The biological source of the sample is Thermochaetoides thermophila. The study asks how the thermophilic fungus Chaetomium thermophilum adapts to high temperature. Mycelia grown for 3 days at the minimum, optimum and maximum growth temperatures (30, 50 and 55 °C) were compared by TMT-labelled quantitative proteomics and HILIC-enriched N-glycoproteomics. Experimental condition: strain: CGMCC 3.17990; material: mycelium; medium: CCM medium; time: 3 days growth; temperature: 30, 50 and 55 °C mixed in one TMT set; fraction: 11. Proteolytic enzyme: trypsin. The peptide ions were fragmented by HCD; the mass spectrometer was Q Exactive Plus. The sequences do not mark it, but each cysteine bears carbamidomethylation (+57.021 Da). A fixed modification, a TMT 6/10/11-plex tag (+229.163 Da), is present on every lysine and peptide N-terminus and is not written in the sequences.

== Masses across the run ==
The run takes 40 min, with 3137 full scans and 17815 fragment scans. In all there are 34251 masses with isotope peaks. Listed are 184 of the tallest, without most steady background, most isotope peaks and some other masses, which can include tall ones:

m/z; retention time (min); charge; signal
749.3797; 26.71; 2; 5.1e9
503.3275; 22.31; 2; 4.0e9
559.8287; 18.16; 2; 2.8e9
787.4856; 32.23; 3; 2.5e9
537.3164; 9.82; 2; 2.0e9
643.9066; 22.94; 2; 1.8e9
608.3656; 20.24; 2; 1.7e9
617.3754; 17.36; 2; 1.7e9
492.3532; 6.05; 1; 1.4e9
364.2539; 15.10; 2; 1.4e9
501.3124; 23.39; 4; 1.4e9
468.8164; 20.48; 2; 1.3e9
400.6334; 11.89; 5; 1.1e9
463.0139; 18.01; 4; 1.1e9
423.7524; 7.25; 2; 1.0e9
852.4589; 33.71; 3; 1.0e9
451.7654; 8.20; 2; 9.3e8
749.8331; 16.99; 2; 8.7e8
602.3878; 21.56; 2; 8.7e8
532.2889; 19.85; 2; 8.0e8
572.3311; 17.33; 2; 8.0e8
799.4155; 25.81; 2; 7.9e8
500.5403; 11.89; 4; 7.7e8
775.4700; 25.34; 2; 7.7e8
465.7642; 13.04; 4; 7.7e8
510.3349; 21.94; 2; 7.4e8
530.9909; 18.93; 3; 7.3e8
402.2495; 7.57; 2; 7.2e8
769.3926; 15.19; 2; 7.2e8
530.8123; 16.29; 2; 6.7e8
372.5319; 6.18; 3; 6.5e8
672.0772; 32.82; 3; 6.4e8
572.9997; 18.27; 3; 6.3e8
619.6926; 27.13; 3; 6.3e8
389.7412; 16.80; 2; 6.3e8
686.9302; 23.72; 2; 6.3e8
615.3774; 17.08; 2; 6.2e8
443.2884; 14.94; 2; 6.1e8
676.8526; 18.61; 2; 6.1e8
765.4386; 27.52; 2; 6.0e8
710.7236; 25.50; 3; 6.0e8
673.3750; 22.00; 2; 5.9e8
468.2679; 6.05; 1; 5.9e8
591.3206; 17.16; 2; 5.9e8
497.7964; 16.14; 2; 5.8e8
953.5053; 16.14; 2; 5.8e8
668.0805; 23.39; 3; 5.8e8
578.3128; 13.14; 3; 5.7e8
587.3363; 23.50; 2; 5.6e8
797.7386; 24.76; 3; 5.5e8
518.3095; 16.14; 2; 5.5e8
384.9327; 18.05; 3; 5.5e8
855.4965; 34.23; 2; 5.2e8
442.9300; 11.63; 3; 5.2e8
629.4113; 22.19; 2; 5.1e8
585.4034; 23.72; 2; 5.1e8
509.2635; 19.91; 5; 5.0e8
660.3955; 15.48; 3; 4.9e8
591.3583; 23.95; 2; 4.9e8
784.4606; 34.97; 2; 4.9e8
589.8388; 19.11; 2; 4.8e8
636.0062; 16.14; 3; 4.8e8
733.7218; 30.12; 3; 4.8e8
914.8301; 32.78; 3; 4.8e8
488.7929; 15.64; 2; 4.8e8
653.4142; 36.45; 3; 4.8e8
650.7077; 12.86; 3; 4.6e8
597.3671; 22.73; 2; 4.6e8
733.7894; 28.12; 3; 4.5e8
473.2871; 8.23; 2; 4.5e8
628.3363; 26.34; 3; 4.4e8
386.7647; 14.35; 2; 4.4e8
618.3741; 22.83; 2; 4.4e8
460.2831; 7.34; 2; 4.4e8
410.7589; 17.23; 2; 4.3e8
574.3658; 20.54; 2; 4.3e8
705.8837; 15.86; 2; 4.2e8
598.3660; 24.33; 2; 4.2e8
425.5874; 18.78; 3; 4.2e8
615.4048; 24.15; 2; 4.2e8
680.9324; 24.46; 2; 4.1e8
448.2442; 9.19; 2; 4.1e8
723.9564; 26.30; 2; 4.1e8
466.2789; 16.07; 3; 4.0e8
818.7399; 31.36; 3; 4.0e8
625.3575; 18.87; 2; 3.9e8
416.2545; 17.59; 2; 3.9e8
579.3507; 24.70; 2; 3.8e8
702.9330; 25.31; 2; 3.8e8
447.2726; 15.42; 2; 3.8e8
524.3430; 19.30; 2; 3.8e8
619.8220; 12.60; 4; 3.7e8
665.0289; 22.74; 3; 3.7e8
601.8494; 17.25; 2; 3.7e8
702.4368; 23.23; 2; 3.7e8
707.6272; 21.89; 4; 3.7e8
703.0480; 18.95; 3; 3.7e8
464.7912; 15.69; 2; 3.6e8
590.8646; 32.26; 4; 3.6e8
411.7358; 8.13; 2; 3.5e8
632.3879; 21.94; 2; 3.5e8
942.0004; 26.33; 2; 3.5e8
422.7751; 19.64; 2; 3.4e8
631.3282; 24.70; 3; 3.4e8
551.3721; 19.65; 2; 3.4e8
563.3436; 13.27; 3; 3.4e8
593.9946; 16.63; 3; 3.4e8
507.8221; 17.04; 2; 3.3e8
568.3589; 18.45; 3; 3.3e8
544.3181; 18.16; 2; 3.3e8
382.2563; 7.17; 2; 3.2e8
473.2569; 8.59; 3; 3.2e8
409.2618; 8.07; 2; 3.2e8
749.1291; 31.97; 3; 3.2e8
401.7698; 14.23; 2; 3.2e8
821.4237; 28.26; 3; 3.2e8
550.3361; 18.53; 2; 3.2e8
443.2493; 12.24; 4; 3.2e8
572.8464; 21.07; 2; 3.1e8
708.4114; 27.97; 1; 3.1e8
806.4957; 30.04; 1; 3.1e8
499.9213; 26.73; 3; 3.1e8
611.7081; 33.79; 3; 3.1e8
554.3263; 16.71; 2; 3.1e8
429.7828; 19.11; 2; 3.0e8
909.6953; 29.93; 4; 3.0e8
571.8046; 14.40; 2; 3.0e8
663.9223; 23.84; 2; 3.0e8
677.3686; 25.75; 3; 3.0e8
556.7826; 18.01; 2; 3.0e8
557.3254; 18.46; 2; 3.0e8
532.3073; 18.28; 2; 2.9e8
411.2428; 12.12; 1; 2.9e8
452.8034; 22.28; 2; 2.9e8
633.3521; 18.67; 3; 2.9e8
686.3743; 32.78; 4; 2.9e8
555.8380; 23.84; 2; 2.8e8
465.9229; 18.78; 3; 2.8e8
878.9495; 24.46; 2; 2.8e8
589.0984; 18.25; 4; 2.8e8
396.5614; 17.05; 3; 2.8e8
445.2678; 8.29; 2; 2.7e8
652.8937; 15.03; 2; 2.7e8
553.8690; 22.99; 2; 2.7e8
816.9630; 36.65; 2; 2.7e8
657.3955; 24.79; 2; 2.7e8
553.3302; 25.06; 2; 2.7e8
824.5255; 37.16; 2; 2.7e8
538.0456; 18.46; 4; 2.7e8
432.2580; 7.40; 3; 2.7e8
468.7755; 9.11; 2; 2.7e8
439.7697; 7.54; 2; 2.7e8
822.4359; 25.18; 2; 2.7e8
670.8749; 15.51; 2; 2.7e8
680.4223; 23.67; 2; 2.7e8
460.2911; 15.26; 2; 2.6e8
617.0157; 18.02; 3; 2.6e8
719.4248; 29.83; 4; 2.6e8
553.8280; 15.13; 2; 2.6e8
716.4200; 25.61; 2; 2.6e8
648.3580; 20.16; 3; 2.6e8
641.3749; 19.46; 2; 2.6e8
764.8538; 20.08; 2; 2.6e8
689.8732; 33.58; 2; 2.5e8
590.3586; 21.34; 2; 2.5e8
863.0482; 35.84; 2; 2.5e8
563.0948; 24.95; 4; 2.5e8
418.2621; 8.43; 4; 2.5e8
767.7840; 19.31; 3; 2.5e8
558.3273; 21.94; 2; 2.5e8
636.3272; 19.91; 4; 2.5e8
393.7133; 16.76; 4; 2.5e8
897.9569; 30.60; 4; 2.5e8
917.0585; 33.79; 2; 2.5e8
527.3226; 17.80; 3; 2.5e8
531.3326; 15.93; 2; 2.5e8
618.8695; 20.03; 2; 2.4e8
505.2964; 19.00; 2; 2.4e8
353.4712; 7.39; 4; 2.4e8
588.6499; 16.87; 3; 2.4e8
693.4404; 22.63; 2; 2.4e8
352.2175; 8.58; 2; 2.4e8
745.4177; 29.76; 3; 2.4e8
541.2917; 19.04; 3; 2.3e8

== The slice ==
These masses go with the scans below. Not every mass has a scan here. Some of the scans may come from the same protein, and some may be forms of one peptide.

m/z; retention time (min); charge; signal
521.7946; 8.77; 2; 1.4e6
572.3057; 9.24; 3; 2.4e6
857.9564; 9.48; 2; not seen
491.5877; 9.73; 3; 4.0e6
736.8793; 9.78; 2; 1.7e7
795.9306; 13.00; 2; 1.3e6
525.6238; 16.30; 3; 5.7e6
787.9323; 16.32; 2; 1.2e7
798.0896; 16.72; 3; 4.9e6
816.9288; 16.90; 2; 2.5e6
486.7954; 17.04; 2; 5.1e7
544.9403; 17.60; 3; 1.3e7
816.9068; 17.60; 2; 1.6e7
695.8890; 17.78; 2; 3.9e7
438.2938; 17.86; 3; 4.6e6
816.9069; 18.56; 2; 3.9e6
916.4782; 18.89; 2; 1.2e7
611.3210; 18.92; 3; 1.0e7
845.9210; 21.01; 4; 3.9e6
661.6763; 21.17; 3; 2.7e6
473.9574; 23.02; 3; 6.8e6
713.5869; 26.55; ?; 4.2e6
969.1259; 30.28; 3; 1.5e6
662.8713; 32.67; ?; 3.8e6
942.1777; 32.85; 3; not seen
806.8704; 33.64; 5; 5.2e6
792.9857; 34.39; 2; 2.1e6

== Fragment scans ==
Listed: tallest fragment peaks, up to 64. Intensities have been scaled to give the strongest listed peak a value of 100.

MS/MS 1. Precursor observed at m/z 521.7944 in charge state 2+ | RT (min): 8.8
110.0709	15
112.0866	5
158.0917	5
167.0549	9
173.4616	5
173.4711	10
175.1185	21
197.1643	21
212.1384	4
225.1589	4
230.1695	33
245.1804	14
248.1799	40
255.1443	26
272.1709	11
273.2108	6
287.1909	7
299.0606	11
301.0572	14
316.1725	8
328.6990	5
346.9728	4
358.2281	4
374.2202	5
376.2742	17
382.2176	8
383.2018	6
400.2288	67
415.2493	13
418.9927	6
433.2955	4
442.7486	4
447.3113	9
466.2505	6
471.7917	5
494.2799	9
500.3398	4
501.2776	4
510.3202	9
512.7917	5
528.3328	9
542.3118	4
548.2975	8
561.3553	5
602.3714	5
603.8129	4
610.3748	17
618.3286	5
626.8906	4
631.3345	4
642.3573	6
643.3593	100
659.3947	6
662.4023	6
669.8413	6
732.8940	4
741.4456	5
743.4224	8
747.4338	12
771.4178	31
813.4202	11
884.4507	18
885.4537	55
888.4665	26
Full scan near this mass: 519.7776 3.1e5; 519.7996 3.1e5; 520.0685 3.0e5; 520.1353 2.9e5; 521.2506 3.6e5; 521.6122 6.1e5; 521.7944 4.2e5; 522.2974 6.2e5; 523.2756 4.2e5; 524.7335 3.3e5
Fragment ions: 112.0866 R-NH3 immonium, 158.0917 y1-NH3, 175.1185 y1, 230.1695 whole tag, 255.1443 y2-NH3, 272.1709 y2, 287.1909 b1, 382.2176 y3-H2O, 383.2018 y3-NH3, 400.2288 y3, 415.2493 b2, 500.3398 a3, 510.3202 b3-H2O, 512.7917 precursor-H2O²⁺, 528.3328 b3, 643.3593 b4, 743.4224 a5, 771.4178 b5
Putative peptide: GQLDQPR
Chance of being right: 99%
Source protein: non-specific serine/threonine protein kinase (CTHT_0017950, G0S2P3, Chaetomium thermophilum)

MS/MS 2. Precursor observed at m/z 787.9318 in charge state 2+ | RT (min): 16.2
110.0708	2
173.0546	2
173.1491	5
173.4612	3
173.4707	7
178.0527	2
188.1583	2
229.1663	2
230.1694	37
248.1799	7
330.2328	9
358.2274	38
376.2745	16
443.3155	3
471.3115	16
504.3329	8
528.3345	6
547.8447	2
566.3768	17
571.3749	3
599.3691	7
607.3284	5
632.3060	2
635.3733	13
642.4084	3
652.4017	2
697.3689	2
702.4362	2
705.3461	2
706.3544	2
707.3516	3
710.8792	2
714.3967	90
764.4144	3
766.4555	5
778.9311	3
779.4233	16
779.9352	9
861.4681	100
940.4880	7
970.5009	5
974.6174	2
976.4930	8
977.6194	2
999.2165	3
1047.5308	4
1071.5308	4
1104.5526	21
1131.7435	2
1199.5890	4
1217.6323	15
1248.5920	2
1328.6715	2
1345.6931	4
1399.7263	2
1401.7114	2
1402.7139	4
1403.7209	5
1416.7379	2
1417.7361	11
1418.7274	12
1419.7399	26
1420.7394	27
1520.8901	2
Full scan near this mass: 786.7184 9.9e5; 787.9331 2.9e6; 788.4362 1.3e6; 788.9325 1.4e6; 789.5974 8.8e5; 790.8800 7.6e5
Fragment ions: 230.1694 whole tag, 330.2328 a1, 358.2274 b1, 376.2745 y1, 443.3155 a2, 471.3115 b2, 504.3329 y2, 528.3345 b3, 571.3749 a4, 599.3691 b4, 635.3733 y3, 697.3689 b5-NH3, 714.3967 b5, 764.4144 y4, 778.9311 precursor-H2O²⁺, 779.4233 precursor-NH3²⁺, 861.4681 y5, 940.4880 b7, 976.4930 y6, 1047.5308 y7, 1071.5308 b8, 1104.5526 y8, 1199.5890 b9, 1217.6323 y9
Putative peptide: QIGADPEMQK
Chance of being right: 99%
Source protein: Eukaryotic translation initiation factor 3 subunit A (TIF32, G0SHB1, Chaetomium thermophilum)

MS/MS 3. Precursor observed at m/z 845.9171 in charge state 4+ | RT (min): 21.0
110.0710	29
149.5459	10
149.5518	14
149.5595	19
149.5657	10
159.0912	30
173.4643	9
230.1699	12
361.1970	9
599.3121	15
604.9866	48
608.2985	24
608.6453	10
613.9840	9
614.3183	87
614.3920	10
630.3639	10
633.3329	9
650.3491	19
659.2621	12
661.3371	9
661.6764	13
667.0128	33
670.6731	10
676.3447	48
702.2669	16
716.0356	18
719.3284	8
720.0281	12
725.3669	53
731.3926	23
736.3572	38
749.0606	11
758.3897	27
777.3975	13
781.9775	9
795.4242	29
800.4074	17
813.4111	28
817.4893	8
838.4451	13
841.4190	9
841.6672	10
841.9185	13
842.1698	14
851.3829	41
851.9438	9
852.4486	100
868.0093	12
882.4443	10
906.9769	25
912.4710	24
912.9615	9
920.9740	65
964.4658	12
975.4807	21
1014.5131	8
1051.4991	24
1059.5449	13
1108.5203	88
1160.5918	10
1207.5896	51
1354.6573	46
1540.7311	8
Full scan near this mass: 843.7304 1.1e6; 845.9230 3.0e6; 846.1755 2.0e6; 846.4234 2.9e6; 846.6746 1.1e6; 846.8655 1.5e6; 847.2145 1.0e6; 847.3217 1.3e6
Fragment ions: 110.0710 H immonium, 159.0912 W immonium, 230.1699 whole tag, 608.2985 y6, 614.3183 b12³⁺, 630.3639 b4, 676.3447 b13³⁺, 719.3284 y7-NH3, 725.3669 b14³⁺, 731.3926 b9²⁺, 736.3572 y7, 758.3897 b15³⁺, 777.3975 b16³⁺, 795.4242 b10²⁺, 841.4190 precursor-H2O⁴⁺, 841.6672 precursor-NH3⁴⁺, 841.9185 precursor-NH3⁴⁺ 13C, 842.1698 precursor-NH3⁴⁺ 13C2, 851.3829 y8, 852.4486 b11²⁺, 882.4443 b19³⁺, 920.9740 b12²⁺, 964.4658 y9, 975.4807 b7, 1051.4991 y10, 1108.5203 y11, 1207.5896 y12, 1354.6573 y13, 1540.7311 y14
Putative peptide: GITETEDEKQNHWFVGSIDQGTTSSR
Chance of being right: 90%
Source protein: glycerol kinase (CTHT_0042250, G0SAG9, Chaetomium thermophilum)

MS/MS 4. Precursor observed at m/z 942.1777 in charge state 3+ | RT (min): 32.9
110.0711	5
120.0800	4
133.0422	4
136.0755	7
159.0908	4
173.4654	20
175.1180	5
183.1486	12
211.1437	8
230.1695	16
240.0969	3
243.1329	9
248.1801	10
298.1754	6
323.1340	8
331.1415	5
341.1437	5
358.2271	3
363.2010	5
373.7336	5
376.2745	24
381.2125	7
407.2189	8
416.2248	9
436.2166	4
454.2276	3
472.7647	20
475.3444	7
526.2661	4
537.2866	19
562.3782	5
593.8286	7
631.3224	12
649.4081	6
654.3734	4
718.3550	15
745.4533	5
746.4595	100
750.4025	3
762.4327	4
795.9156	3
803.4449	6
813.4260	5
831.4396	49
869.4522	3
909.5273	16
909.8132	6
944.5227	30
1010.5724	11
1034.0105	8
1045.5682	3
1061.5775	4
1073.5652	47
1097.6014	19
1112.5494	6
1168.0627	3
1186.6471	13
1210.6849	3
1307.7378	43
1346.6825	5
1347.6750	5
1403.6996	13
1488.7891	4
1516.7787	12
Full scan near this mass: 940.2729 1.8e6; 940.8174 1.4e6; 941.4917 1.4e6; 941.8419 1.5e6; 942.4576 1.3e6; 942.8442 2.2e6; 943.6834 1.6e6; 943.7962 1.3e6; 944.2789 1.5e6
Fragment ions: 133.0422 C(cam) immonium, 136.0755 Y immonium, 183.1486 internal LP-CO, 211.1437 internal LP, 230.1695 whole tag, 243.1329 internal LE, 298.1754 internal PLS, 331.1415 internal LCG, 358.2271 b1, 373.7336 y5²⁺, 376.2745 y1, 475.3444 y2, 562.3782 y3, 631.3224 b4, 649.4081 y4, 654.3734 y10²⁺, 718.3550 b5, 746.4595 y5, 803.4449 a6, 813.4260 b6-H2O, 831.4396 b6, 909.5273 y6, 944.5227 b7, 1010.5724 y7, 1045.5682 a8, 1073.5652 b8, 1097.6014 y8, 1186.6471 b9, 1210.6849 y9, 1307.7378 y10, 1346.6825 b10, 1347.6750 b10 13C, 1403.6996 b11, 1488.7891 a12, 1516.7787 b12
Putative peptide: QSADSLLELCGLPLSTYPSSVK selected as M+1
Chance of being right: 99%
Source protein: glycerol kinase (CTHT_0042250, G0SAG9, Chaetomium thermophilum)

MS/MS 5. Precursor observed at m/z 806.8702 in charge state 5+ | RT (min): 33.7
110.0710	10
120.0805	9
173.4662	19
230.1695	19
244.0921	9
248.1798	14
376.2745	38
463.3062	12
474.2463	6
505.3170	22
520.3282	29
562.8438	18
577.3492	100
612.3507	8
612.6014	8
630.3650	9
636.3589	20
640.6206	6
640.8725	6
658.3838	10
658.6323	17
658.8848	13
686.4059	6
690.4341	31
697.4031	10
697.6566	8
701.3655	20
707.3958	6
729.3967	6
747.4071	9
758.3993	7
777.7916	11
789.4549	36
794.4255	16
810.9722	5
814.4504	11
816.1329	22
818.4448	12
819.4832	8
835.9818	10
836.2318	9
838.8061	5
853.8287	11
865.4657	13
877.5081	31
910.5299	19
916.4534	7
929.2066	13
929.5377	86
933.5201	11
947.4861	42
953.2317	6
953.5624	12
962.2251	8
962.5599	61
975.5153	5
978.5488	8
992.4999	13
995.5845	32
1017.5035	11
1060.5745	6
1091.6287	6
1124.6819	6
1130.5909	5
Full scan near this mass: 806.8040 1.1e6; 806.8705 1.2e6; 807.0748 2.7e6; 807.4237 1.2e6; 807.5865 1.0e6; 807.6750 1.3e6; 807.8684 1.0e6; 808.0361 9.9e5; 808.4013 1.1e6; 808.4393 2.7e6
Fragment ions: 110.0710 H immonium, 230.1695 whole tag, 244.0921 internal NE, 376.2745 y1, 463.3062 y2, 520.3282 y3, 562.8438 b6²⁺, 577.3492 y4, 612.3507 b4-H2O, 630.3650 b4, 690.4341 y5, 777.7916 b15³⁺, 789.4549 b10²⁺, 816.1329 b16³⁺, 819.4832 y6, 853.8287 b17³⁺, 877.5081 b18³⁺, 910.5299 b19³⁺, 929.5377 b20³⁺, 933.5201 y7, 962.5599 b21³⁺, 995.5845 b22³⁺, 1124.6819 b6
Putative peptide: ATLDKHPQLDPAKIDDIAVGVVLNELGGSK
Chance of being right: 99%
Source protein: acetyl-CoA C-acyltransferase (CTHT_0045020, G0S994, Chaetomium thermophilum)

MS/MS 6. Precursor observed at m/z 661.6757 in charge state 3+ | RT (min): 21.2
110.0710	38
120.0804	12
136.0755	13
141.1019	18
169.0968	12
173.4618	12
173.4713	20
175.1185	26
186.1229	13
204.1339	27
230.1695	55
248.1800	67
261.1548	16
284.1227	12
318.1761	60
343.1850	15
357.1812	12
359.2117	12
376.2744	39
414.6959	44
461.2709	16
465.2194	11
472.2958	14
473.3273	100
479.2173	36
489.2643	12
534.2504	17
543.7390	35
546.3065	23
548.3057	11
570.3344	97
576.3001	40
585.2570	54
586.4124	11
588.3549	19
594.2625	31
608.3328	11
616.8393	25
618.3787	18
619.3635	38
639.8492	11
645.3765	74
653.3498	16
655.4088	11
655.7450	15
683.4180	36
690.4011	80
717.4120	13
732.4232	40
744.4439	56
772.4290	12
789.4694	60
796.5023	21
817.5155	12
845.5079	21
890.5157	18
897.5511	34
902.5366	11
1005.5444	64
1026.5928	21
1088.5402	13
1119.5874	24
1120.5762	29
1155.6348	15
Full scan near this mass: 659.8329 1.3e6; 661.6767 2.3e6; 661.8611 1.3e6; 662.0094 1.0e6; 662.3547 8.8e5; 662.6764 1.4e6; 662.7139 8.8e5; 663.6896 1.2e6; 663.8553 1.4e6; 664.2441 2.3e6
Fragment ions: 110.0710 H immonium, 175.1185 y1, 230.1695 whole tag, 357.1812 b5²⁺, 414.6959 b6²⁺, 461.2709 a3, 479.2173 b7²⁺, 489.2643 b3, 543.7390 b8²⁺, 548.3057 a4, 570.3344 y5, 576.3001 b4, 585.2570 b9-H2O²⁺, 594.2625 b9²⁺, 683.4180 y6, 796.5023 y7, 897.5511 y8, 1026.5928 y9, 1155.6348 y10
Putative peptide: AGMSHDEETLIPNIAR
Chance of being right: 99%
Source protein: Putative pre-mRNA splicing factor (CTHT_0071250, G0SFL3, Chaetomium thermophilum)

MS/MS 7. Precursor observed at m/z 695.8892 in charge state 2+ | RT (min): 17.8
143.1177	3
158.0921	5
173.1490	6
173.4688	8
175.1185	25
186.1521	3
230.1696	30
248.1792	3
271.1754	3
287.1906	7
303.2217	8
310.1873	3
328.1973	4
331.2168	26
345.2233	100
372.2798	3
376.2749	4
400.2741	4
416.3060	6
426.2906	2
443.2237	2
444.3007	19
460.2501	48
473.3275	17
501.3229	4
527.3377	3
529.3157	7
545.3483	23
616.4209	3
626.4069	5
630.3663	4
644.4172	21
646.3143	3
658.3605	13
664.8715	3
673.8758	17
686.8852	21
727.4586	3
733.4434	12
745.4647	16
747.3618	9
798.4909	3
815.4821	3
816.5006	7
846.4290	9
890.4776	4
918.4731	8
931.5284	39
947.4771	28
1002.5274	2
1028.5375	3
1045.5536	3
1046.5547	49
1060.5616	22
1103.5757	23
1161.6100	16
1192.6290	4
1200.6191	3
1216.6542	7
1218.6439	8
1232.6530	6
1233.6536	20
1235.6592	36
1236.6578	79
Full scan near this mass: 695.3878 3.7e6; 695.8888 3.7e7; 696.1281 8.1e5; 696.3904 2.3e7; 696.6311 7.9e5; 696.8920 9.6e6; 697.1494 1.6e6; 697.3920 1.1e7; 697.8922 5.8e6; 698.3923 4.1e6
Fragment ions: 158.0921 y1-NH3, 175.1185 y1, 230.1696 whole tag, 271.1754 y2-NH3, 303.2217 a1, 328.1973 y3-NH3, 331.2168 b1, 345.2233 y3, 416.3060 a2, 426.2906 b2-H2O, 443.2237 y4-NH3, 444.3007 b2, 460.2501 y4, 527.3377 b3-H2O, 545.3483 b3, 616.4209 a4, 626.4069 b4-H2O, 644.4172 b4, 646.3143 y6, 686.8852 precursor-H2O²⁺, 727.4586 b5-H2O, 745.4647 b5, 747.3618 y7, 798.4909 b6-H2O, 816.5006 b6, 846.4290 y8, 931.5284 b7, 947.4771 y9, 1028.5375 b8-H2O, 1046.5547 b8, 1060.5616 y10, 1103.5757 b9, 1216.6542 b10
Putative peptide: TITVTADDGIR
Chance of being right: 99%
Source protein: acetyl-CoA C-acyltransferase (CTHT_0045020, G0S994, Chaetomium thermophilum)

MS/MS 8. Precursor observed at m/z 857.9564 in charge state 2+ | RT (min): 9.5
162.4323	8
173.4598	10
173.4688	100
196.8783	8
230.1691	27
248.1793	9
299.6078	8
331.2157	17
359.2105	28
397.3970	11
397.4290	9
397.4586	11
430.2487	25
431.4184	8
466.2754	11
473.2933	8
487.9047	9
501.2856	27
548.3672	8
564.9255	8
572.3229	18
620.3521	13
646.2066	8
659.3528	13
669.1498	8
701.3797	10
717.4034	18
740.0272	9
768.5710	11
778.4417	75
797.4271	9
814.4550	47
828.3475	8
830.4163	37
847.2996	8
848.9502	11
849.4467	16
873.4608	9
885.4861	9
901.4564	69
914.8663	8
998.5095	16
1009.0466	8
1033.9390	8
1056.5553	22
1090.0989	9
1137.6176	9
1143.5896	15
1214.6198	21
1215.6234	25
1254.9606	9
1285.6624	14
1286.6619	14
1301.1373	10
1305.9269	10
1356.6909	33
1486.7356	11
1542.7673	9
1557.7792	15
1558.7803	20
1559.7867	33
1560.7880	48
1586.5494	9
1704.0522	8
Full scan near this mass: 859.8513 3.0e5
Fragment ions: 230.1691 whole tag, 331.2157 a1, 359.2105 b1, 430.2487 b2, 466.2754 y4, 473.2933 a3, 501.2856 b3, 572.3229 b4, 620.3521 y6, 659.3528 b5, 717.4034 y7, 797.4271 y8-NH3, 814.4550 y8, 830.4163 b7, 848.9502 precursor-H2O²⁺, 849.4467 precursor-NH3²⁺, 873.4608 a8, 885.4861 y9, 901.4564 b8, 998.5095 b9, 1056.5553 y11, 1143.5896 y12, 1214.6198 y13, 1215.6234 y13 13C, 1285.6624 y14, 1286.6619 y14 13C, 1356.6909 y15
Putative peptide: EAAASGNAPPPGPPPR
Chance of being right: 99%
Source protein: Eukaryotic translation initiation factor 3 subunit A (TIF32, G0SHB1, Chaetomium thermophilum)

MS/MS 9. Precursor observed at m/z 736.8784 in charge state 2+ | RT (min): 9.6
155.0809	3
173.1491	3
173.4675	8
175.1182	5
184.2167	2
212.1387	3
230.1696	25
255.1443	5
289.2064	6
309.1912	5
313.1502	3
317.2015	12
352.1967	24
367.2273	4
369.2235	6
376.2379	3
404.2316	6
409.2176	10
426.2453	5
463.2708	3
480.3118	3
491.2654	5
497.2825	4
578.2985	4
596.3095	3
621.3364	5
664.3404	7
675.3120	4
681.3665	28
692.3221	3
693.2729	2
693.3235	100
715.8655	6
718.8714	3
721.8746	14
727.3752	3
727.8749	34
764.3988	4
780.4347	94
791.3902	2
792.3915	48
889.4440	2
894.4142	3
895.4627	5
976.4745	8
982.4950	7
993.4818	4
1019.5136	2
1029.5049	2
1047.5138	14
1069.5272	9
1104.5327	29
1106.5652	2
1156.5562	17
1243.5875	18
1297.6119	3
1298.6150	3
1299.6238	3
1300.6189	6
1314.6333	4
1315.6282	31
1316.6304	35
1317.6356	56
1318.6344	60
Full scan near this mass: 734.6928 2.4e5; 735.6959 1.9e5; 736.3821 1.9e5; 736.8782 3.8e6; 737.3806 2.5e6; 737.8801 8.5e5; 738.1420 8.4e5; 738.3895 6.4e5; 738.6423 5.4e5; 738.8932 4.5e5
Fragment ions: 155.0809 internal GP, 175.1182 y1, 230.1696 whole tag, 255.1443 y2-NH3, 289.2064 a1, 313.1502 internal PSAG, 317.2015 b1, 352.1967 y3-NH3, 369.2235 y3, 376.2379 a2, 404.2316 b2, 409.2176 y4-NH3, 426.2453 y4, 463.2708 a3, 491.2654 b3, 497.2825 y5, 578.2985 b4, 664.3404 y7-NH3, 675.3120 b5-H2O, 681.3665 y7, 693.3235 b5, 727.8749 precursor-H2O²⁺, 764.3988 a6, 780.4347 y8, 792.3915 b6, 889.4440 b7, 895.4627 y9, 976.4745 b8, 982.4950 y10, 1019.5136 a9, 1029.5049 b9-H2O, 1047.5138 b9, 1069.5272 y11, 1104.5327 b10, 1156.5562 y12
Putative peptide: SSSSDVPSAGPPR
Chance of being right: 99%
Source protein: Eukaryotic translation initiation factor 3 subunit A (TIF32, G0SHB1, Chaetomium thermophilum)

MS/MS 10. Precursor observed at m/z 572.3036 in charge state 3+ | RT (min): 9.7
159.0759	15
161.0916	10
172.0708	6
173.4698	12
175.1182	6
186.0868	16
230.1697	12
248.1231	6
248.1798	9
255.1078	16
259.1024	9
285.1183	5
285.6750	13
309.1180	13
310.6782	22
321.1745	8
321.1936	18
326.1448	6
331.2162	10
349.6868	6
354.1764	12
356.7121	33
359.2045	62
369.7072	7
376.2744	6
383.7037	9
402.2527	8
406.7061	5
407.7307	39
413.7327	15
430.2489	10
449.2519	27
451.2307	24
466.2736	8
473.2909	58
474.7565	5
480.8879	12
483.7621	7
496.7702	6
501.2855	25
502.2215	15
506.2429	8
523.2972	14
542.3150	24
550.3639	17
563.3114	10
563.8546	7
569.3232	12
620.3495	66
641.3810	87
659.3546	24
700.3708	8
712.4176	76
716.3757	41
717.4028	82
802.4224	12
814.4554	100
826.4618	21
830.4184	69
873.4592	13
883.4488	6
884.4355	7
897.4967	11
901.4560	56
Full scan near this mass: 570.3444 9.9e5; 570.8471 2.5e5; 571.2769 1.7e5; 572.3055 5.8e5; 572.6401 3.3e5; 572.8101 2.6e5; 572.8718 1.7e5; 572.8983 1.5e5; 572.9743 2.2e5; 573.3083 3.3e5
Same neutral mass as scan 8, in a different charge state and at about the same time. The peaks in common include that scan's b3, b5, b7, b8, y4, y6, y7 and y8.
Fragment ions: 159.0759 internal AS, 172.0708 internal GN, 175.1182 y1, 186.0868 internal NA, 230.1697 whole tag, 259.1024 internal SGN, 310.6782 y6²⁺, 331.2162 a1, 359.2045 y7²⁺, 402.2527 a2, 407.7307 y8²⁺, 430.2489 b2, 449.2519 y4-NH3, 466.2736 y4, 473.2909 a3, 501.2855 b3, 523.2972 y5, 620.3495 y6, 659.3546 b5, 700.3708 y7-NH3, 716.3757 b6, 717.4028 y7, 802.4224 a7, 814.4554 y8, 830.4184 b7, 873.4592 a8, 883.4488 b8-H2O, 884.4355 b8-NH3, 901.4560 b8
Putative peptide: EAAASGNAPPPGPPPR
Chance of being right: 99%
Source protein: Eukaryotic translation initiation factor 3 subunit A (TIF32, G0SHB1, Chaetomium thermophilum)

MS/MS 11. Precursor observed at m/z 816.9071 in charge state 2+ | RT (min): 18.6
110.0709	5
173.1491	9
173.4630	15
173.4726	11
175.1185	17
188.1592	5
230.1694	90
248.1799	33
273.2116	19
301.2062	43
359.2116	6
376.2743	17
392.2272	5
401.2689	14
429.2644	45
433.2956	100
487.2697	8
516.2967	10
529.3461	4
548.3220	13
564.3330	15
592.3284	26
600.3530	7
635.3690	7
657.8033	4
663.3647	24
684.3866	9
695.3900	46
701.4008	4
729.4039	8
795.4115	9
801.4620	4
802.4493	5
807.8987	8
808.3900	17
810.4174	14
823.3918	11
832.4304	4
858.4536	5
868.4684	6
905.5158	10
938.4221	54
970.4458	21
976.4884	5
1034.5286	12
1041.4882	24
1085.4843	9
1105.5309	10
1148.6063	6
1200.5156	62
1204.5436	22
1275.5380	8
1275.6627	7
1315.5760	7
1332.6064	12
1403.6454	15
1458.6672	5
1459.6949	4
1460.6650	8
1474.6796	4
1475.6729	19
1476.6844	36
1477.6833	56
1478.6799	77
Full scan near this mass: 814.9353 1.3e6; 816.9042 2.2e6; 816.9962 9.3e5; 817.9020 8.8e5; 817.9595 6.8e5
Fragment ions: 230.1694 whole tag, 273.2116 a1, 301.2062 b1, 376.2743 y1, 401.2689 a2, 429.2644 b2, 433.2956 y2, 548.3220 y3, 564.3330 a3, 592.3284 b3, 635.3690 a4, 657.8033 y9-H2O²⁺, 663.3647 b4, 695.3900 y4, 807.8987 precursor-H2O²⁺, 808.3900 precursor-NH3²⁺, 810.4174 y5, 823.3918 b5, 938.4221 b6, 970.4458 y6, 1041.4882 y7, 1085.4843 b7, 1200.5156 b8, 1204.5436 y8, 1315.5760 y9-NH3, 1332.6064 y9
Putative peptide: AQYACDFN(deam)GK
Chance of being right: 99%
Source protein: 1,3-beta-glucanosyltransferase (CTHT_0068680, G0SH48, Chaetomium thermophilum)

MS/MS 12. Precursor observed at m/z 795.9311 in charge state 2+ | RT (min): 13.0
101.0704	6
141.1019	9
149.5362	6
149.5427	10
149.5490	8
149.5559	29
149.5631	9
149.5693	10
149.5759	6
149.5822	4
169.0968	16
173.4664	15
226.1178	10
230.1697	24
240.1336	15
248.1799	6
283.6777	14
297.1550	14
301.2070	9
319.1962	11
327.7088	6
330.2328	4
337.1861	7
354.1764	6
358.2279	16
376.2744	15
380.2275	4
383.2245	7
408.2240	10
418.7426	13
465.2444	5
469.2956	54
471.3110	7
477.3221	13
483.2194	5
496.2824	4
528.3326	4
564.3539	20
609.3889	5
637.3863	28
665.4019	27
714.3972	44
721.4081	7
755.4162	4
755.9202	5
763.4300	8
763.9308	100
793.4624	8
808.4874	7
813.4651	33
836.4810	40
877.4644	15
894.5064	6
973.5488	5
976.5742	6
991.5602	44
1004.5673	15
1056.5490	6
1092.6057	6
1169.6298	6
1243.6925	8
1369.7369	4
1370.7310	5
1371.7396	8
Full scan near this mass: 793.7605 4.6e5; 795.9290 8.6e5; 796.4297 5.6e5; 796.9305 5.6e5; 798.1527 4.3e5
Compared with scan 2, the neutral mass is about 16.00 Da heavier. Recurring here: scan 2's b1, b2, b3, b5 and y1. Moved by the same mass: scan 2's y5 to 877.4644.
Fragment ions: 101.0704 Q immonium, 230.1697 whole tag, 330.2328 a1, 358.2279 b1, 376.2744 y1, 471.3110 b2, 528.3326 b3, 714.3972 b5, 763.9308 precursor-CH4SO²⁺, 813.4651 y5-CH4SO, 877.4644 y5, 1056.5490 y8-CH4SO, 1169.6298 y9-CH4SO
Putative peptide: QIGADPEM(ox)QK
Chance of being right: 90%
Source protein: Eukaryotic translation initiation factor 3 subunit A (TIF32, G0SHB1, Chaetomium thermophilum)

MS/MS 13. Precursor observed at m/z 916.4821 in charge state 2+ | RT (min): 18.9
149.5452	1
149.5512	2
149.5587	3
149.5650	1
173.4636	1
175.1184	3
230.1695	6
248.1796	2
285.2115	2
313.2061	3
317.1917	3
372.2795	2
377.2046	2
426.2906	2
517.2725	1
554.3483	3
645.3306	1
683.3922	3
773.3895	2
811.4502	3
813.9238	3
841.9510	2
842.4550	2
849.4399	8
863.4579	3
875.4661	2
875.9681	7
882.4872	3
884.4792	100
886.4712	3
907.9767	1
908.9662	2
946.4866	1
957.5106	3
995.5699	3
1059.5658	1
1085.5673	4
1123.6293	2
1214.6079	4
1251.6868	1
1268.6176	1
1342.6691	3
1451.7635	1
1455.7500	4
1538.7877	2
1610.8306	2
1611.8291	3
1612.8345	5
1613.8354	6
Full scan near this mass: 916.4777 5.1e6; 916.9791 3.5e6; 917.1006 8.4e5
Fragment ions: 175.1184 y1, 230.1695 whole tag, 317.1917 y3, 377.2046 b1, 426.2906 b2-CH4SO, 517.2725 y5, 554.3483 b3-CH4SO, 645.3306 y6, 683.3922 b4-CH4SO, 773.3895 y7, 811.4502 b5-CH4SO, 882.4872 b6-CH4SO, 884.4792 precursor-CH4SO²⁺, 886.4712 y8, 946.4866 b6, 957.5106 y9, 995.5699 b7-CH4SO, 1059.5658 b7, 1085.5673 y10, 1123.6293 b8-CH4SO, 1214.6079 y11, 1251.6868 b9-CH4SO, 1342.6691 y12, 1451.7635 b11-CH4SO, 1455.7500 y13
Putative peptide: M(ox)LQEQALQQAEAAR
Chance of being right: 99%
Source protein: Eukaryotic translation initiation factor 3 subunit A (TIF32, G0SHB1, Chaetomium thermophilum)

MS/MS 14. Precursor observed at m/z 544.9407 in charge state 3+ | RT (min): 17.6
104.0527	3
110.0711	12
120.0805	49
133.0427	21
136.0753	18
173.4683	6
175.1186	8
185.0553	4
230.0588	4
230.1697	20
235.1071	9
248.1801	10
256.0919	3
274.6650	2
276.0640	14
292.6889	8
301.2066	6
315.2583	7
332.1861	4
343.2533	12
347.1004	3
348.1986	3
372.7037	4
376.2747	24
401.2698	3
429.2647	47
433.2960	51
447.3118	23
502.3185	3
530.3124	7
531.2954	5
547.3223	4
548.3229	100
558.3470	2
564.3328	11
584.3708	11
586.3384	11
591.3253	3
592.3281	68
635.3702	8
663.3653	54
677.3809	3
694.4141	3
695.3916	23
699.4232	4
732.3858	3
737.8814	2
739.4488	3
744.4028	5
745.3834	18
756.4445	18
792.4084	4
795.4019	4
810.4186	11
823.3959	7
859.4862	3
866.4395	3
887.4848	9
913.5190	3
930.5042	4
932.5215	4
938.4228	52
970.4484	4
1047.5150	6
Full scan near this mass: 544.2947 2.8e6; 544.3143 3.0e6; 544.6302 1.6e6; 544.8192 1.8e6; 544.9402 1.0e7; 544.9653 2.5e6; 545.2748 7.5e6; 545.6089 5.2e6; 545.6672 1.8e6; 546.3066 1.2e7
Same neutral mass as scan 11, in a different charge state. The peaks in common include that scan's b5, b6, y1, y2, y3, y4, y5 and y6.
Fragment ions: 120.0805 F immonium, 133.0427 C(cam) immonium, 136.0753 Y immonium, 230.1697 whole tag, 235.1071 internal YA, 274.6650 y3²⁺, 276.0640 internal CD, 301.2066 b1, 347.1004 internal ACD, 348.1986 y4²⁺, 376.2747 y1, 401.2698 a2, 429.2647 b2, 433.2960 y2, 530.3124 y3-H2O, 531.2954 y3-NH3, 548.3229 y3, 564.3328 a3, 592.3281 b3, 635.3702 a4, 663.3653 b4, 677.3809 y4-H2O, 695.3916 y4, 792.4084 y5-H2O, 795.4019 a5, 810.4186 y5, 823.3959 b5, 938.4228 b6, 970.4484 y6
Putative peptide: AQYACDFN(deam)GK
Chance of being right: 99%
Source protein: 1,3-beta-glucanosyltransferase (CTHT_0068680, G0SH48, Chaetomium thermophilum)

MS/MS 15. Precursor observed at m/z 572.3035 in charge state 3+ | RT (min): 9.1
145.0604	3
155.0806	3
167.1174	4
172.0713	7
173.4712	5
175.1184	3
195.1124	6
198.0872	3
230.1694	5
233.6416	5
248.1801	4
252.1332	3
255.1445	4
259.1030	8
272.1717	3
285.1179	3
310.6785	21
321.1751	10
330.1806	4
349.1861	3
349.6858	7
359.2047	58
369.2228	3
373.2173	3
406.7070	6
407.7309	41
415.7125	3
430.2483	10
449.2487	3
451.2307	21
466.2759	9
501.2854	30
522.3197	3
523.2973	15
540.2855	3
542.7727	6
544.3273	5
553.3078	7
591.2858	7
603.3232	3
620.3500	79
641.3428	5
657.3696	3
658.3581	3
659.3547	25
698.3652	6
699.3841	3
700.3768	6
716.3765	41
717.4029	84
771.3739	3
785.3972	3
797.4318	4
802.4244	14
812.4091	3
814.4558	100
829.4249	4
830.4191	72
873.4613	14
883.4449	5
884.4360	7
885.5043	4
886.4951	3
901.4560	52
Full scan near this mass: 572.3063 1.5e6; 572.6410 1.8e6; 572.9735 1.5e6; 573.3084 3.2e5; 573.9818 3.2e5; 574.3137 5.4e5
The same precursor as scan 10. Shared peaks include that scan's y4, y5, y6, y6²⁺, y7, y7²⁺, y8 and y8²⁺.
Fragment ions: 145.0604 internal SG, 155.0806 internal PG, 167.1174 internal PP-CO, 172.0713 internal GN, 175.1184 y1, 195.1124 internal PP, 230.1694 whole tag, 233.6416 y4²⁺, 252.1332 internal PPG, 255.1445 y2-NH3, 259.1030 internal SGN, 272.1717 y2, 310.6785 y6²⁺, 349.1861 internal PPPG, 359.2047 y7²⁺, 369.2228 y3, 407.7309 y8²⁺, 430.2483 b2, 449.2487 y4-NH3, 466.2759 y4, 501.2854 b3, 523.2973 y5, 603.3232 y6-NH3, 620.3500 y6, 641.3428 b5-H2O, 659.3547 b5, 698.3652 b6-H2O, 700.3768 y7-NH3, 716.3765 b6, 717.4029 y7, 797.4318 y8-NH3, 802.4244 a7, 812.4091 b7-H2O, 814.4558 y8, 830.4191 b7, 873.4613 a8, 883.4449 b8-H2O, 884.4360 b8-NH3, 901.4560 b8
Putative peptide: EAAASGNAPPPGPPPR
Chance of being right: 99%
Source protein: Eukaryotic translation initiation factor 3 subunit A (TIF32, G0SHB1, Chaetomium thermophilum)

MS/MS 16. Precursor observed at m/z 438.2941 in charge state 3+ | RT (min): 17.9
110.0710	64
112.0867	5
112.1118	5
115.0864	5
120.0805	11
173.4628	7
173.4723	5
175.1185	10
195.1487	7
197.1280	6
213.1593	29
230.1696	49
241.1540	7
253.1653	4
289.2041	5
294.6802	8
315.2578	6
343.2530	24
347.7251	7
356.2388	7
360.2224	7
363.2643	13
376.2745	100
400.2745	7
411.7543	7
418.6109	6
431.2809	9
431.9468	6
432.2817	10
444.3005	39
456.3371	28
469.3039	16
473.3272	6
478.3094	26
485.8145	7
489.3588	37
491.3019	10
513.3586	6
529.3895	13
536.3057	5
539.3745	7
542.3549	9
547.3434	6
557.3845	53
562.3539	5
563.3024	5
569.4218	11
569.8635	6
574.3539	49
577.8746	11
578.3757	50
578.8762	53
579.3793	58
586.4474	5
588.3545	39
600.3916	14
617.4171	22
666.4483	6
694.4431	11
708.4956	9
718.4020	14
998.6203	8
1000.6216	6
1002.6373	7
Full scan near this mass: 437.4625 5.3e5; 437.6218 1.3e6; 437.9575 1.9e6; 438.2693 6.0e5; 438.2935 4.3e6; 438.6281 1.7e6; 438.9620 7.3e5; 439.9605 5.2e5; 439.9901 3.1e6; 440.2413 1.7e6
Fragment ions: 112.0867 R-NH3 immonium, 230.1696 whole tag, 294.6802 y3²⁺, 315.2578 a1, 343.2530 b1, 363.2643 b4²⁺, 376.2745 y1, 456.3371 b2, 469.3039 b6²⁺, 485.8145 y6²⁺, 491.3019 y2, 569.4218 b3, 588.3545 y3, 708.4956 b4-NH3
Putative peptide: LILRPDK
Chance of being right: 99%
Source protein: Putative pre-mRNA splicing factor (CTHT_0071250, G0SFL3, Chaetomium thermophilum)

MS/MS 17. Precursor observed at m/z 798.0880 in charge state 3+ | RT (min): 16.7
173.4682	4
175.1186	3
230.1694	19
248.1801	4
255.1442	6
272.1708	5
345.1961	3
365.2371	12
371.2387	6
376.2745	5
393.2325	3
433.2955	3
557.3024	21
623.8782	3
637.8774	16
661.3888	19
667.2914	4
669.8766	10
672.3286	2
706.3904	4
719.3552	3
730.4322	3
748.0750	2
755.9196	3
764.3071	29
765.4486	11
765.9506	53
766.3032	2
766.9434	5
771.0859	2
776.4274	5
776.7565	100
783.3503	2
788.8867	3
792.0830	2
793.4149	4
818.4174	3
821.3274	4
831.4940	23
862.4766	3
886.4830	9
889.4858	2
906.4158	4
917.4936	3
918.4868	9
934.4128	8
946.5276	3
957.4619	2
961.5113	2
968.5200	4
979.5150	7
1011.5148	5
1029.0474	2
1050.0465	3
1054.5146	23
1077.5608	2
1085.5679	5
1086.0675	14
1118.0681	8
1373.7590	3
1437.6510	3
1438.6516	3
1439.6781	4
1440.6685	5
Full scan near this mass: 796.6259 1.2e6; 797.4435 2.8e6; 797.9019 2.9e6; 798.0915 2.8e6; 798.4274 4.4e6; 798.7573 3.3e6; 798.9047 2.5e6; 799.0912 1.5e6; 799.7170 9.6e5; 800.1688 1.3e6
Fragment ions: 175.1186 y1, 230.1694 whole tag, 255.1442 y2-NH3, 272.1708 y2, 365.2371 a1, 371.2387 y3, 393.2325 b1, 557.3024 y5, 669.8766 b7²⁺, 672.3286 y6, 706.3904 y11²⁺, 719.3552 b4-CH4SO, 755.9196 y12²⁺, 776.7565 precursor-CH4SO³⁺, 783.3503 b4, 792.0830 precursor-H2O³⁺, 818.4174 b5-CH4SO, 862.4766 y14²⁺, 917.4936 b6-CH4SO, 918.4868 b12²⁺, 957.4619 y9, 1011.5148 b14²⁺, 1054.5146 y10
Putative peptide: YM(ox)ENVVKPGVEDGEVPR
Chance of being right: 99%
Source protein: N-acetyltransferase domain-containing protein (CTHT_0046660, G0S9P8, Chaetomium thermophilum)

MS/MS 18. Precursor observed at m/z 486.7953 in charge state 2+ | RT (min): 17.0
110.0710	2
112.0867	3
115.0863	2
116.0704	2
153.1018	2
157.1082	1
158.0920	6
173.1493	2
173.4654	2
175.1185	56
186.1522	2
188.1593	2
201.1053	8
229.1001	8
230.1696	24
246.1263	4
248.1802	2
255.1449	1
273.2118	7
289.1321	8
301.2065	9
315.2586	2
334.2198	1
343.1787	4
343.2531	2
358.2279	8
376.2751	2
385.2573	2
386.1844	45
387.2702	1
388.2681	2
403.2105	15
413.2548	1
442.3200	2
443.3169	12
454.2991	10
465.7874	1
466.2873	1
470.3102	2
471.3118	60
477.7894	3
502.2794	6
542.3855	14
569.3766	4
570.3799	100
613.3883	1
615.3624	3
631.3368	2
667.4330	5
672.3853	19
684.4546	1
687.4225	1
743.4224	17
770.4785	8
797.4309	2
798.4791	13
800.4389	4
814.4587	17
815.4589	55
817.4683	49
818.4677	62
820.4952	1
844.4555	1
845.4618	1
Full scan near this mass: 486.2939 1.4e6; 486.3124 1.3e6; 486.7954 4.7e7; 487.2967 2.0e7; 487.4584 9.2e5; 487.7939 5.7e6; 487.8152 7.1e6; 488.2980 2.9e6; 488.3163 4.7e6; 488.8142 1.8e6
Fragment ions: 112.0867 R-NH3 immonium, 157.1082 y1-H2O, 158.0920 y1-NH3, 175.1185 y1, 201.1053 internal PM-CO, 229.1001 internal PM, 230.1696 whole tag, 273.2118 a1, 289.1321 y2-NH3, 301.2065 b1, 358.2279 b2, 386.1844 y3-NH3, 403.2105 y3, 443.3169 a3, 471.3118 b3, 477.7894 precursor-H2O²⁺, 502.2794 y4, 542.3855 a4, 570.3799 b4, 615.3624 y5, 667.4330 b5, 672.3853 y6, 770.4785 a6, 798.4791 b6
Putative peptide: AGLVPMR
Chance of being right: 99%
Source protein: dihydroxy-acid dehydratase (CTHT_0068400, G0SH22, Chaetomium thermophilum)

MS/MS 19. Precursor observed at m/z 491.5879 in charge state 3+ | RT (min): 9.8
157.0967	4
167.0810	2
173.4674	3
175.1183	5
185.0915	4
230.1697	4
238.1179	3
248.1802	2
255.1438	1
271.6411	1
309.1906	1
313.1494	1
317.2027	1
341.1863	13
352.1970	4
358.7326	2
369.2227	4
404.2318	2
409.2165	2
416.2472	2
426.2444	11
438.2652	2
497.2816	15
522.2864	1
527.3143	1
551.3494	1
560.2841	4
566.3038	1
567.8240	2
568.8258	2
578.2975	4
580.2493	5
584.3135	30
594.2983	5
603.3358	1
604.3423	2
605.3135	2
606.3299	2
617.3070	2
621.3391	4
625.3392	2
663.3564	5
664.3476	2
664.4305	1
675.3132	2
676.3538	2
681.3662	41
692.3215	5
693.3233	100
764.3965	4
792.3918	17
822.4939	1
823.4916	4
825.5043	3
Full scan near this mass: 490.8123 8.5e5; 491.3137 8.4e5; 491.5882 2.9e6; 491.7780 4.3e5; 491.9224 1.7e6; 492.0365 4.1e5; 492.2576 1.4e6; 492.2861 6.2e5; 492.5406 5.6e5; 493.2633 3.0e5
Same neutral mass as scan 9, in a different charge state and at about the same time. The peaks in common include scan 9's b4, b5, b6, y1, y3, y4, y5 and y7.
Fragment ions: 157.0967 internal PS-CO, 167.0810 internal PS-H2O, 175.1183 y1, 185.0915 internal PS, 230.1697 whole tag, 255.1438 y2-NH3, 313.1494 internal PSAG, 317.2027 b1, 341.1863 y7²⁺, 352.1970 y3-NH3, 369.2227 y3, 404.2318 b2, 409.2165 y4-NH3, 426.2444 y4, 497.2816 y5, 560.2841 b4-H2O, 566.3038 y6-H2O, 578.2975 b4, 584.3135 y6, 663.3564 y7-H2O, 675.3132 b5-H2O, 681.3662 y7, 693.3233 b5, 764.3965 a6, 792.3918 b6
Putative peptide: SSSSDVPSAGPPR
Chance of being right: 99%
Source protein: Eukaryotic translation initiation factor 3 subunit A (TIF32, G0SHB1, Chaetomium thermophilum)

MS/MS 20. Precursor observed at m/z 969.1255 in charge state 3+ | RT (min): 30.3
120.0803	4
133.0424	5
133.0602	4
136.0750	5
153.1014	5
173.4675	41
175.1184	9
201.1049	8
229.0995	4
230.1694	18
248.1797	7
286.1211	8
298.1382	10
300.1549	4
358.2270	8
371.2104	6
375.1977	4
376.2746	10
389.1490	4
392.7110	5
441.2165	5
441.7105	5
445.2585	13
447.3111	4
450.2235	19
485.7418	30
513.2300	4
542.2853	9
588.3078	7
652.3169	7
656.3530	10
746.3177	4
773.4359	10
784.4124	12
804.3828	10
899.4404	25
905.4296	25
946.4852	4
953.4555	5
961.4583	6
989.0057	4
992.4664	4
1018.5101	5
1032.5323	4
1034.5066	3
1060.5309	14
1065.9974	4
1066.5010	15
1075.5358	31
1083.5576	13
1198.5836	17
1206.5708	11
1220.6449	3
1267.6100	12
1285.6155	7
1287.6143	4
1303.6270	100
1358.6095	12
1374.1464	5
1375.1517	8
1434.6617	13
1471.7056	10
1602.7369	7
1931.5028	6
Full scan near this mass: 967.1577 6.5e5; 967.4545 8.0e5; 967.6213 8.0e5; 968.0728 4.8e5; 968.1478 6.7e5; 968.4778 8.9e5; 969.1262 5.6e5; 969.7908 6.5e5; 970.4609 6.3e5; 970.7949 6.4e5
Fragment ions: 133.0424 C(cam) immonium, 175.1184 y1, 201.1049 internal MP-CO, 229.0995 internal MP, 230.1694 whole tag, 286.1211 internal PMG, 300.1549 internal DAL, 358.2270 b1, 375.1977 y3, 389.1490 internal LDC, 445.2585 b2, 588.3078 y5, 652.3169 y12²⁺, 656.3530 b4, 784.4124 b5, 804.3828 y7, 899.4404 b6, 905.4296 y8, 953.4555 b7-NH3, 1018.5101 y9, 1075.5358 y10, 1083.5576 b8, 1198.5836 b9, 1206.5708 y11, 1285.6155 y12-H2O, 1303.6270 y12, 1358.6095 b10, 1434.6617 y13, 1471.7056 b11, 1602.7369 b12
Putative peptide: QSPNQDALDCLMPMGLTSENVAER
Chance of being right: 99%
Source protein: acetyl-CoA C-acyltransferase (CTHT_0045020, G0S994, Chaetomium thermophilum)

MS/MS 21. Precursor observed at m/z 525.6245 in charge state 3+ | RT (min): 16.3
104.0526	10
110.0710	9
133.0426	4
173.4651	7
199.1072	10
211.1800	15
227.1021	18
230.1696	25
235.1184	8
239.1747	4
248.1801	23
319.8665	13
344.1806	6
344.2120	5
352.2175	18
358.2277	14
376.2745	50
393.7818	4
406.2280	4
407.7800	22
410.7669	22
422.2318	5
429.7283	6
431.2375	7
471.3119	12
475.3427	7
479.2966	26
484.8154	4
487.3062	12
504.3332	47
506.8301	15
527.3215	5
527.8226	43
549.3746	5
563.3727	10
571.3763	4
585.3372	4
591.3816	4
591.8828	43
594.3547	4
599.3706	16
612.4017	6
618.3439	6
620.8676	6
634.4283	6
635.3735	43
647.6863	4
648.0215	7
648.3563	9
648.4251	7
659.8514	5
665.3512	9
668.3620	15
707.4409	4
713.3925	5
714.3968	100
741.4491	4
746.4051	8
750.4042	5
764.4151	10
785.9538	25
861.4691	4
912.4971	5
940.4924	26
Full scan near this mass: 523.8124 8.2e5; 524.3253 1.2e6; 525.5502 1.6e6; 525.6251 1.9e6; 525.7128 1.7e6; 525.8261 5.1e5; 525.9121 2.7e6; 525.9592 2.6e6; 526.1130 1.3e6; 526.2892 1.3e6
The same neutral mass as scan 2, at another charge and at about the same time. Shared peaks include scan 2's b4, b5, b7, y1, y2, y3, y4 and y5.
Fragment ions: 104.0526 M immonium, 199.1072 internal PE-CO, 227.1021 internal PE, 230.1696 whole tag, 358.2277 b1, 376.2745 y1, 422.2318 y5-H2O²⁺, 431.2375 y5²⁺, 471.3119 b2, 487.3062 y2-NH3, 504.3332 y2, 571.3763 a4, 599.3706 b4, 618.3439 y3-NH3, 635.3735 y3, 714.3968 b5, 746.4051 y4-H2O, 764.4151 y4, 861.4691 y5, 912.4971 a7, 940.4924 b7
Putative peptide: QIGADPEMQK
Chance of being right: 99%
Source protein: Eukaryotic translation initiation factor 3 subunit A (TIF32, G0SHB1, Chaetomium thermophilum)

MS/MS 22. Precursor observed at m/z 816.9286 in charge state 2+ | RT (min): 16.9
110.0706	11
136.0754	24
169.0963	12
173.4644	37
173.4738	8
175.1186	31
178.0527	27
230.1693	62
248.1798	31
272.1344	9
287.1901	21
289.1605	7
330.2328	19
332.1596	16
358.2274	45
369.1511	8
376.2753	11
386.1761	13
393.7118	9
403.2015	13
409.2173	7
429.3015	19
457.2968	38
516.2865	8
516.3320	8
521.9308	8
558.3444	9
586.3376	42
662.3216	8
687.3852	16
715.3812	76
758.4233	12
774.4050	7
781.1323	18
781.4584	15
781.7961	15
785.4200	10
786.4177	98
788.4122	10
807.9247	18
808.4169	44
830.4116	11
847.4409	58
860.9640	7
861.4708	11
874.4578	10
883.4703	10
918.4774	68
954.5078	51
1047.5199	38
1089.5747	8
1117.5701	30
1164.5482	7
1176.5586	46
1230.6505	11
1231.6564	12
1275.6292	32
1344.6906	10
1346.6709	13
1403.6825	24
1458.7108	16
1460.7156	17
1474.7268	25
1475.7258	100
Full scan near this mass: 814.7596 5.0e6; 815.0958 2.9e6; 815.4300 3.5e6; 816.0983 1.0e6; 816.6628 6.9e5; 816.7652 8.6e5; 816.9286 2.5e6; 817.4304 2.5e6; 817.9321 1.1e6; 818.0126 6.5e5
Fragment ions: 136.0754 Y immonium, 169.0963 internal AP, 175.1186 y1, 230.1693 whole tag, 272.1344 y2-NH3, 287.1901 b1, 289.1605 y2, 330.2328 a2, 332.1596 internal PAY, 358.2274 b2, 386.1761 y3-NH3, 403.2015 y3, 429.3015 a3, 457.2968 b3, 516.2865 y4, 558.3444 a4, 586.3376 b4, 662.3216 y5-NH3, 687.3852 a5, 715.3812 b5, 758.4233 a6, 786.4177 b6, 807.9247 precursor-H2O²⁺, 808.4169 precursor-NH3²⁺, 830.4116 y7-NH3, 847.4409 y7, 883.4703 b7, 918.4774 y8, 954.5078 b8, 1047.5199 y9, 1089.5747 a9, 1117.5701 b9, 1176.5586 y10, 1230.6505 b10, 1231.6564 b10 13C, 1275.6292 y11, 1344.6906 b11, 1346.6709 y12
Putative peptide: GAVEEAPAYLNNR
Chance of being right: 99%
Source protein: Cryptic loci regulator 2 N-terminal domain-containing protein (CTHT_0034380, G0S668, Chaetomium thermophilum)

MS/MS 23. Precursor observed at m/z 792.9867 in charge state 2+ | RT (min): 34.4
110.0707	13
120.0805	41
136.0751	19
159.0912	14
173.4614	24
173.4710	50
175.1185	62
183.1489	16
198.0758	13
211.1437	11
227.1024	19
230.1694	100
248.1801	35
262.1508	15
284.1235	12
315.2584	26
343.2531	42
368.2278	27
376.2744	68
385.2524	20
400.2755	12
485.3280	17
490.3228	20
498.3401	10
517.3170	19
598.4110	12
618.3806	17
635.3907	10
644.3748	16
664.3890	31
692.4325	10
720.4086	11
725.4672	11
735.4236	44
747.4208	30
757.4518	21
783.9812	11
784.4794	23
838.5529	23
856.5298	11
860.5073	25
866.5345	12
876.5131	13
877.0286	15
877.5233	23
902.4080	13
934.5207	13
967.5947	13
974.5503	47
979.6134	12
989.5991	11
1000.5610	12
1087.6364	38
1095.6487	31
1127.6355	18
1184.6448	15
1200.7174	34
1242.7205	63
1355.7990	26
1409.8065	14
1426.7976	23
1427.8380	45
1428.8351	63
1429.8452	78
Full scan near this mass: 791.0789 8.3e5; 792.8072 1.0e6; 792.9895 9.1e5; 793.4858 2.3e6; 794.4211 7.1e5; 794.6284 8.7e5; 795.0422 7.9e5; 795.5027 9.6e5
Fragment ions: 120.0805 F immonium, 175.1185 y1, 230.1694 whole tag, 315.2584 a1, 343.2531 b1, 368.2278 y3-NH3, 385.2524 y3, 490.3228 b2, 498.3401 y4, 618.3806 b3, 725.4672 y6, 747.4208 b4, 783.9812 precursor-H2O²⁺, 784.4794 precursor-NH3²⁺, 838.5529 y7, 860.5073 b5, 967.5947 y8, 974.5503 b6, 1087.6364 b7, 1095.6487 y9, 1200.7174 b8, 1242.7205 y10
Putative peptide: LFQEINLLPIR
Chance of being right: 99%
Source protein: Putative DNA repair protein (CTHT_0071680, G0SFQ0, Chaetomium thermophilum)

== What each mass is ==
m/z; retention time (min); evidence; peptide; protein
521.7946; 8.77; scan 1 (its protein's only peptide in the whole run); GQLDQPR; non-specific serine/threonine protein kinase (G0S2P3) (rests on one peptide)
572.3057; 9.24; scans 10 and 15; EAAASGNAPPPGPPPR; TIF32
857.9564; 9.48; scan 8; EAAASGNAPPPGPPPR; TIF32
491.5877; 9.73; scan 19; SSSSDVPSAGPPR; TIF32
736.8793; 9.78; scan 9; SSSSDVPSAGPPR; TIF32
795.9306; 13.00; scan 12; QIGADPEM(ox)QK; TIF32
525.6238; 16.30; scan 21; QIGADPEMQK; TIF32
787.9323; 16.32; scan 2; QIGADPEMQK; TIF32
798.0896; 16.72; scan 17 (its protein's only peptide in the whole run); YM(ox)ENVVKPGVEDGEVPR; N-acetyltransferase domain-containing protein (G0S9P8) (rests on one peptide)
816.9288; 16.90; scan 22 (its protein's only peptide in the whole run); GAVEEAPAYLNNR; Cryptic loci regulator 2 N-terminal domain-containing protein (G0S668) (rests on one peptide)
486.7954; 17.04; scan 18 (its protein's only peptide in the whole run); AGLVPMR; dihydroxy-acid dehydratase (G0SH22) (rests on one peptide)
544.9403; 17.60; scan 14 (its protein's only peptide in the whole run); AQYACDFN(deam)GK; 1,3-beta-glucanosyltransferase (G0SH48) (rests on one peptide)
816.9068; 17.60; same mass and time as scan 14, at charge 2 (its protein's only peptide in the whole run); AQYACDFN(deam)GK; 1,3-beta-glucanosyltransferase (G0SH48) (rests on one peptide)
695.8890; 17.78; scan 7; TITVTADDGIR; acetyl-CoA C-acyltransferase (G0S994)
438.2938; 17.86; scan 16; LILRPDK; Putative pre-mRNA splicing factor (G0SFL3)
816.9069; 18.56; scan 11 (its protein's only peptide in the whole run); AQYACDFN(deam)GK; 1,3-beta-glucanosyltransferase (G0SH48) (rests on one peptide)
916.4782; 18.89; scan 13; M(ox)LQEQALQQAEAAR; TIF32
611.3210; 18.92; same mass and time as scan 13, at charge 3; M(ox)LQEQALQQAEAAR; TIF32
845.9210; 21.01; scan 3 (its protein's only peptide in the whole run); GITETEDEKQNHWFVGSIDQGTTSSR; glycerol kinase (G0SAG9) (rests on one peptide)
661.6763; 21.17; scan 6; AGMSHDEETLIPNIAR; Putative pre-mRNA splicing factor (G0SFL3)
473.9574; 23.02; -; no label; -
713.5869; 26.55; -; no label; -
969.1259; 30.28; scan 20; QSPNQDALDCLMPMGLTSENVAER; acetyl-CoA C-acyltransferase (G0S994)
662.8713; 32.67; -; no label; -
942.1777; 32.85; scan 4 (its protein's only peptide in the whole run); QSADSLLELCGLPLSTYPSSVK selected as M+1; glycerol kinase (G0SAG9) (rests on one peptide)
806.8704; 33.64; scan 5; ATLDKHPQLDPAKIDDIAVGVVLNELGGSK; acetyl-CoA C-acyltransferase (G0S994)
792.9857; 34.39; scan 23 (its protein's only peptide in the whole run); LFQEINLLPIR; Putative DNA repair protein (G0SFQ0) (rests on one peptide)

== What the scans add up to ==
- Scans 2, 8, 9, 10, 12, 13, 15, 19 and 21: 4 peptides of Eukaryotic translation initiation factor 3 subunit A (TIF32, G0SHB1, Chaetomium thermophilum). These scans cover residues 433-442, 630-643, 973-985 and 1010-1025 of its 1086 residues.
- Scans 3 and 4: 2 peptides of glycerol kinase (CTHT_0042250, G0SAG9, Chaetomium thermophilum). These scans cover residues 54-79 and 184-205 of its 590 residues.
- Scans 5, 7 and 20: 3 peptides of acetyl-CoA C-acyltransferase (CTHT_0045020, G0S994, Chaetomium thermophilum). These scans cover residues 52-81, 154-177 and 231-241 of its 419 residues.
- Scans 6 and 16: 2 peptides of Putative pre-mRNA splicing factor (CTHT_0071250, G0SFL3, Chaetomium thermophilum). These scans cover residues 1328-1343 and 1925-1931 of its 2309 residues.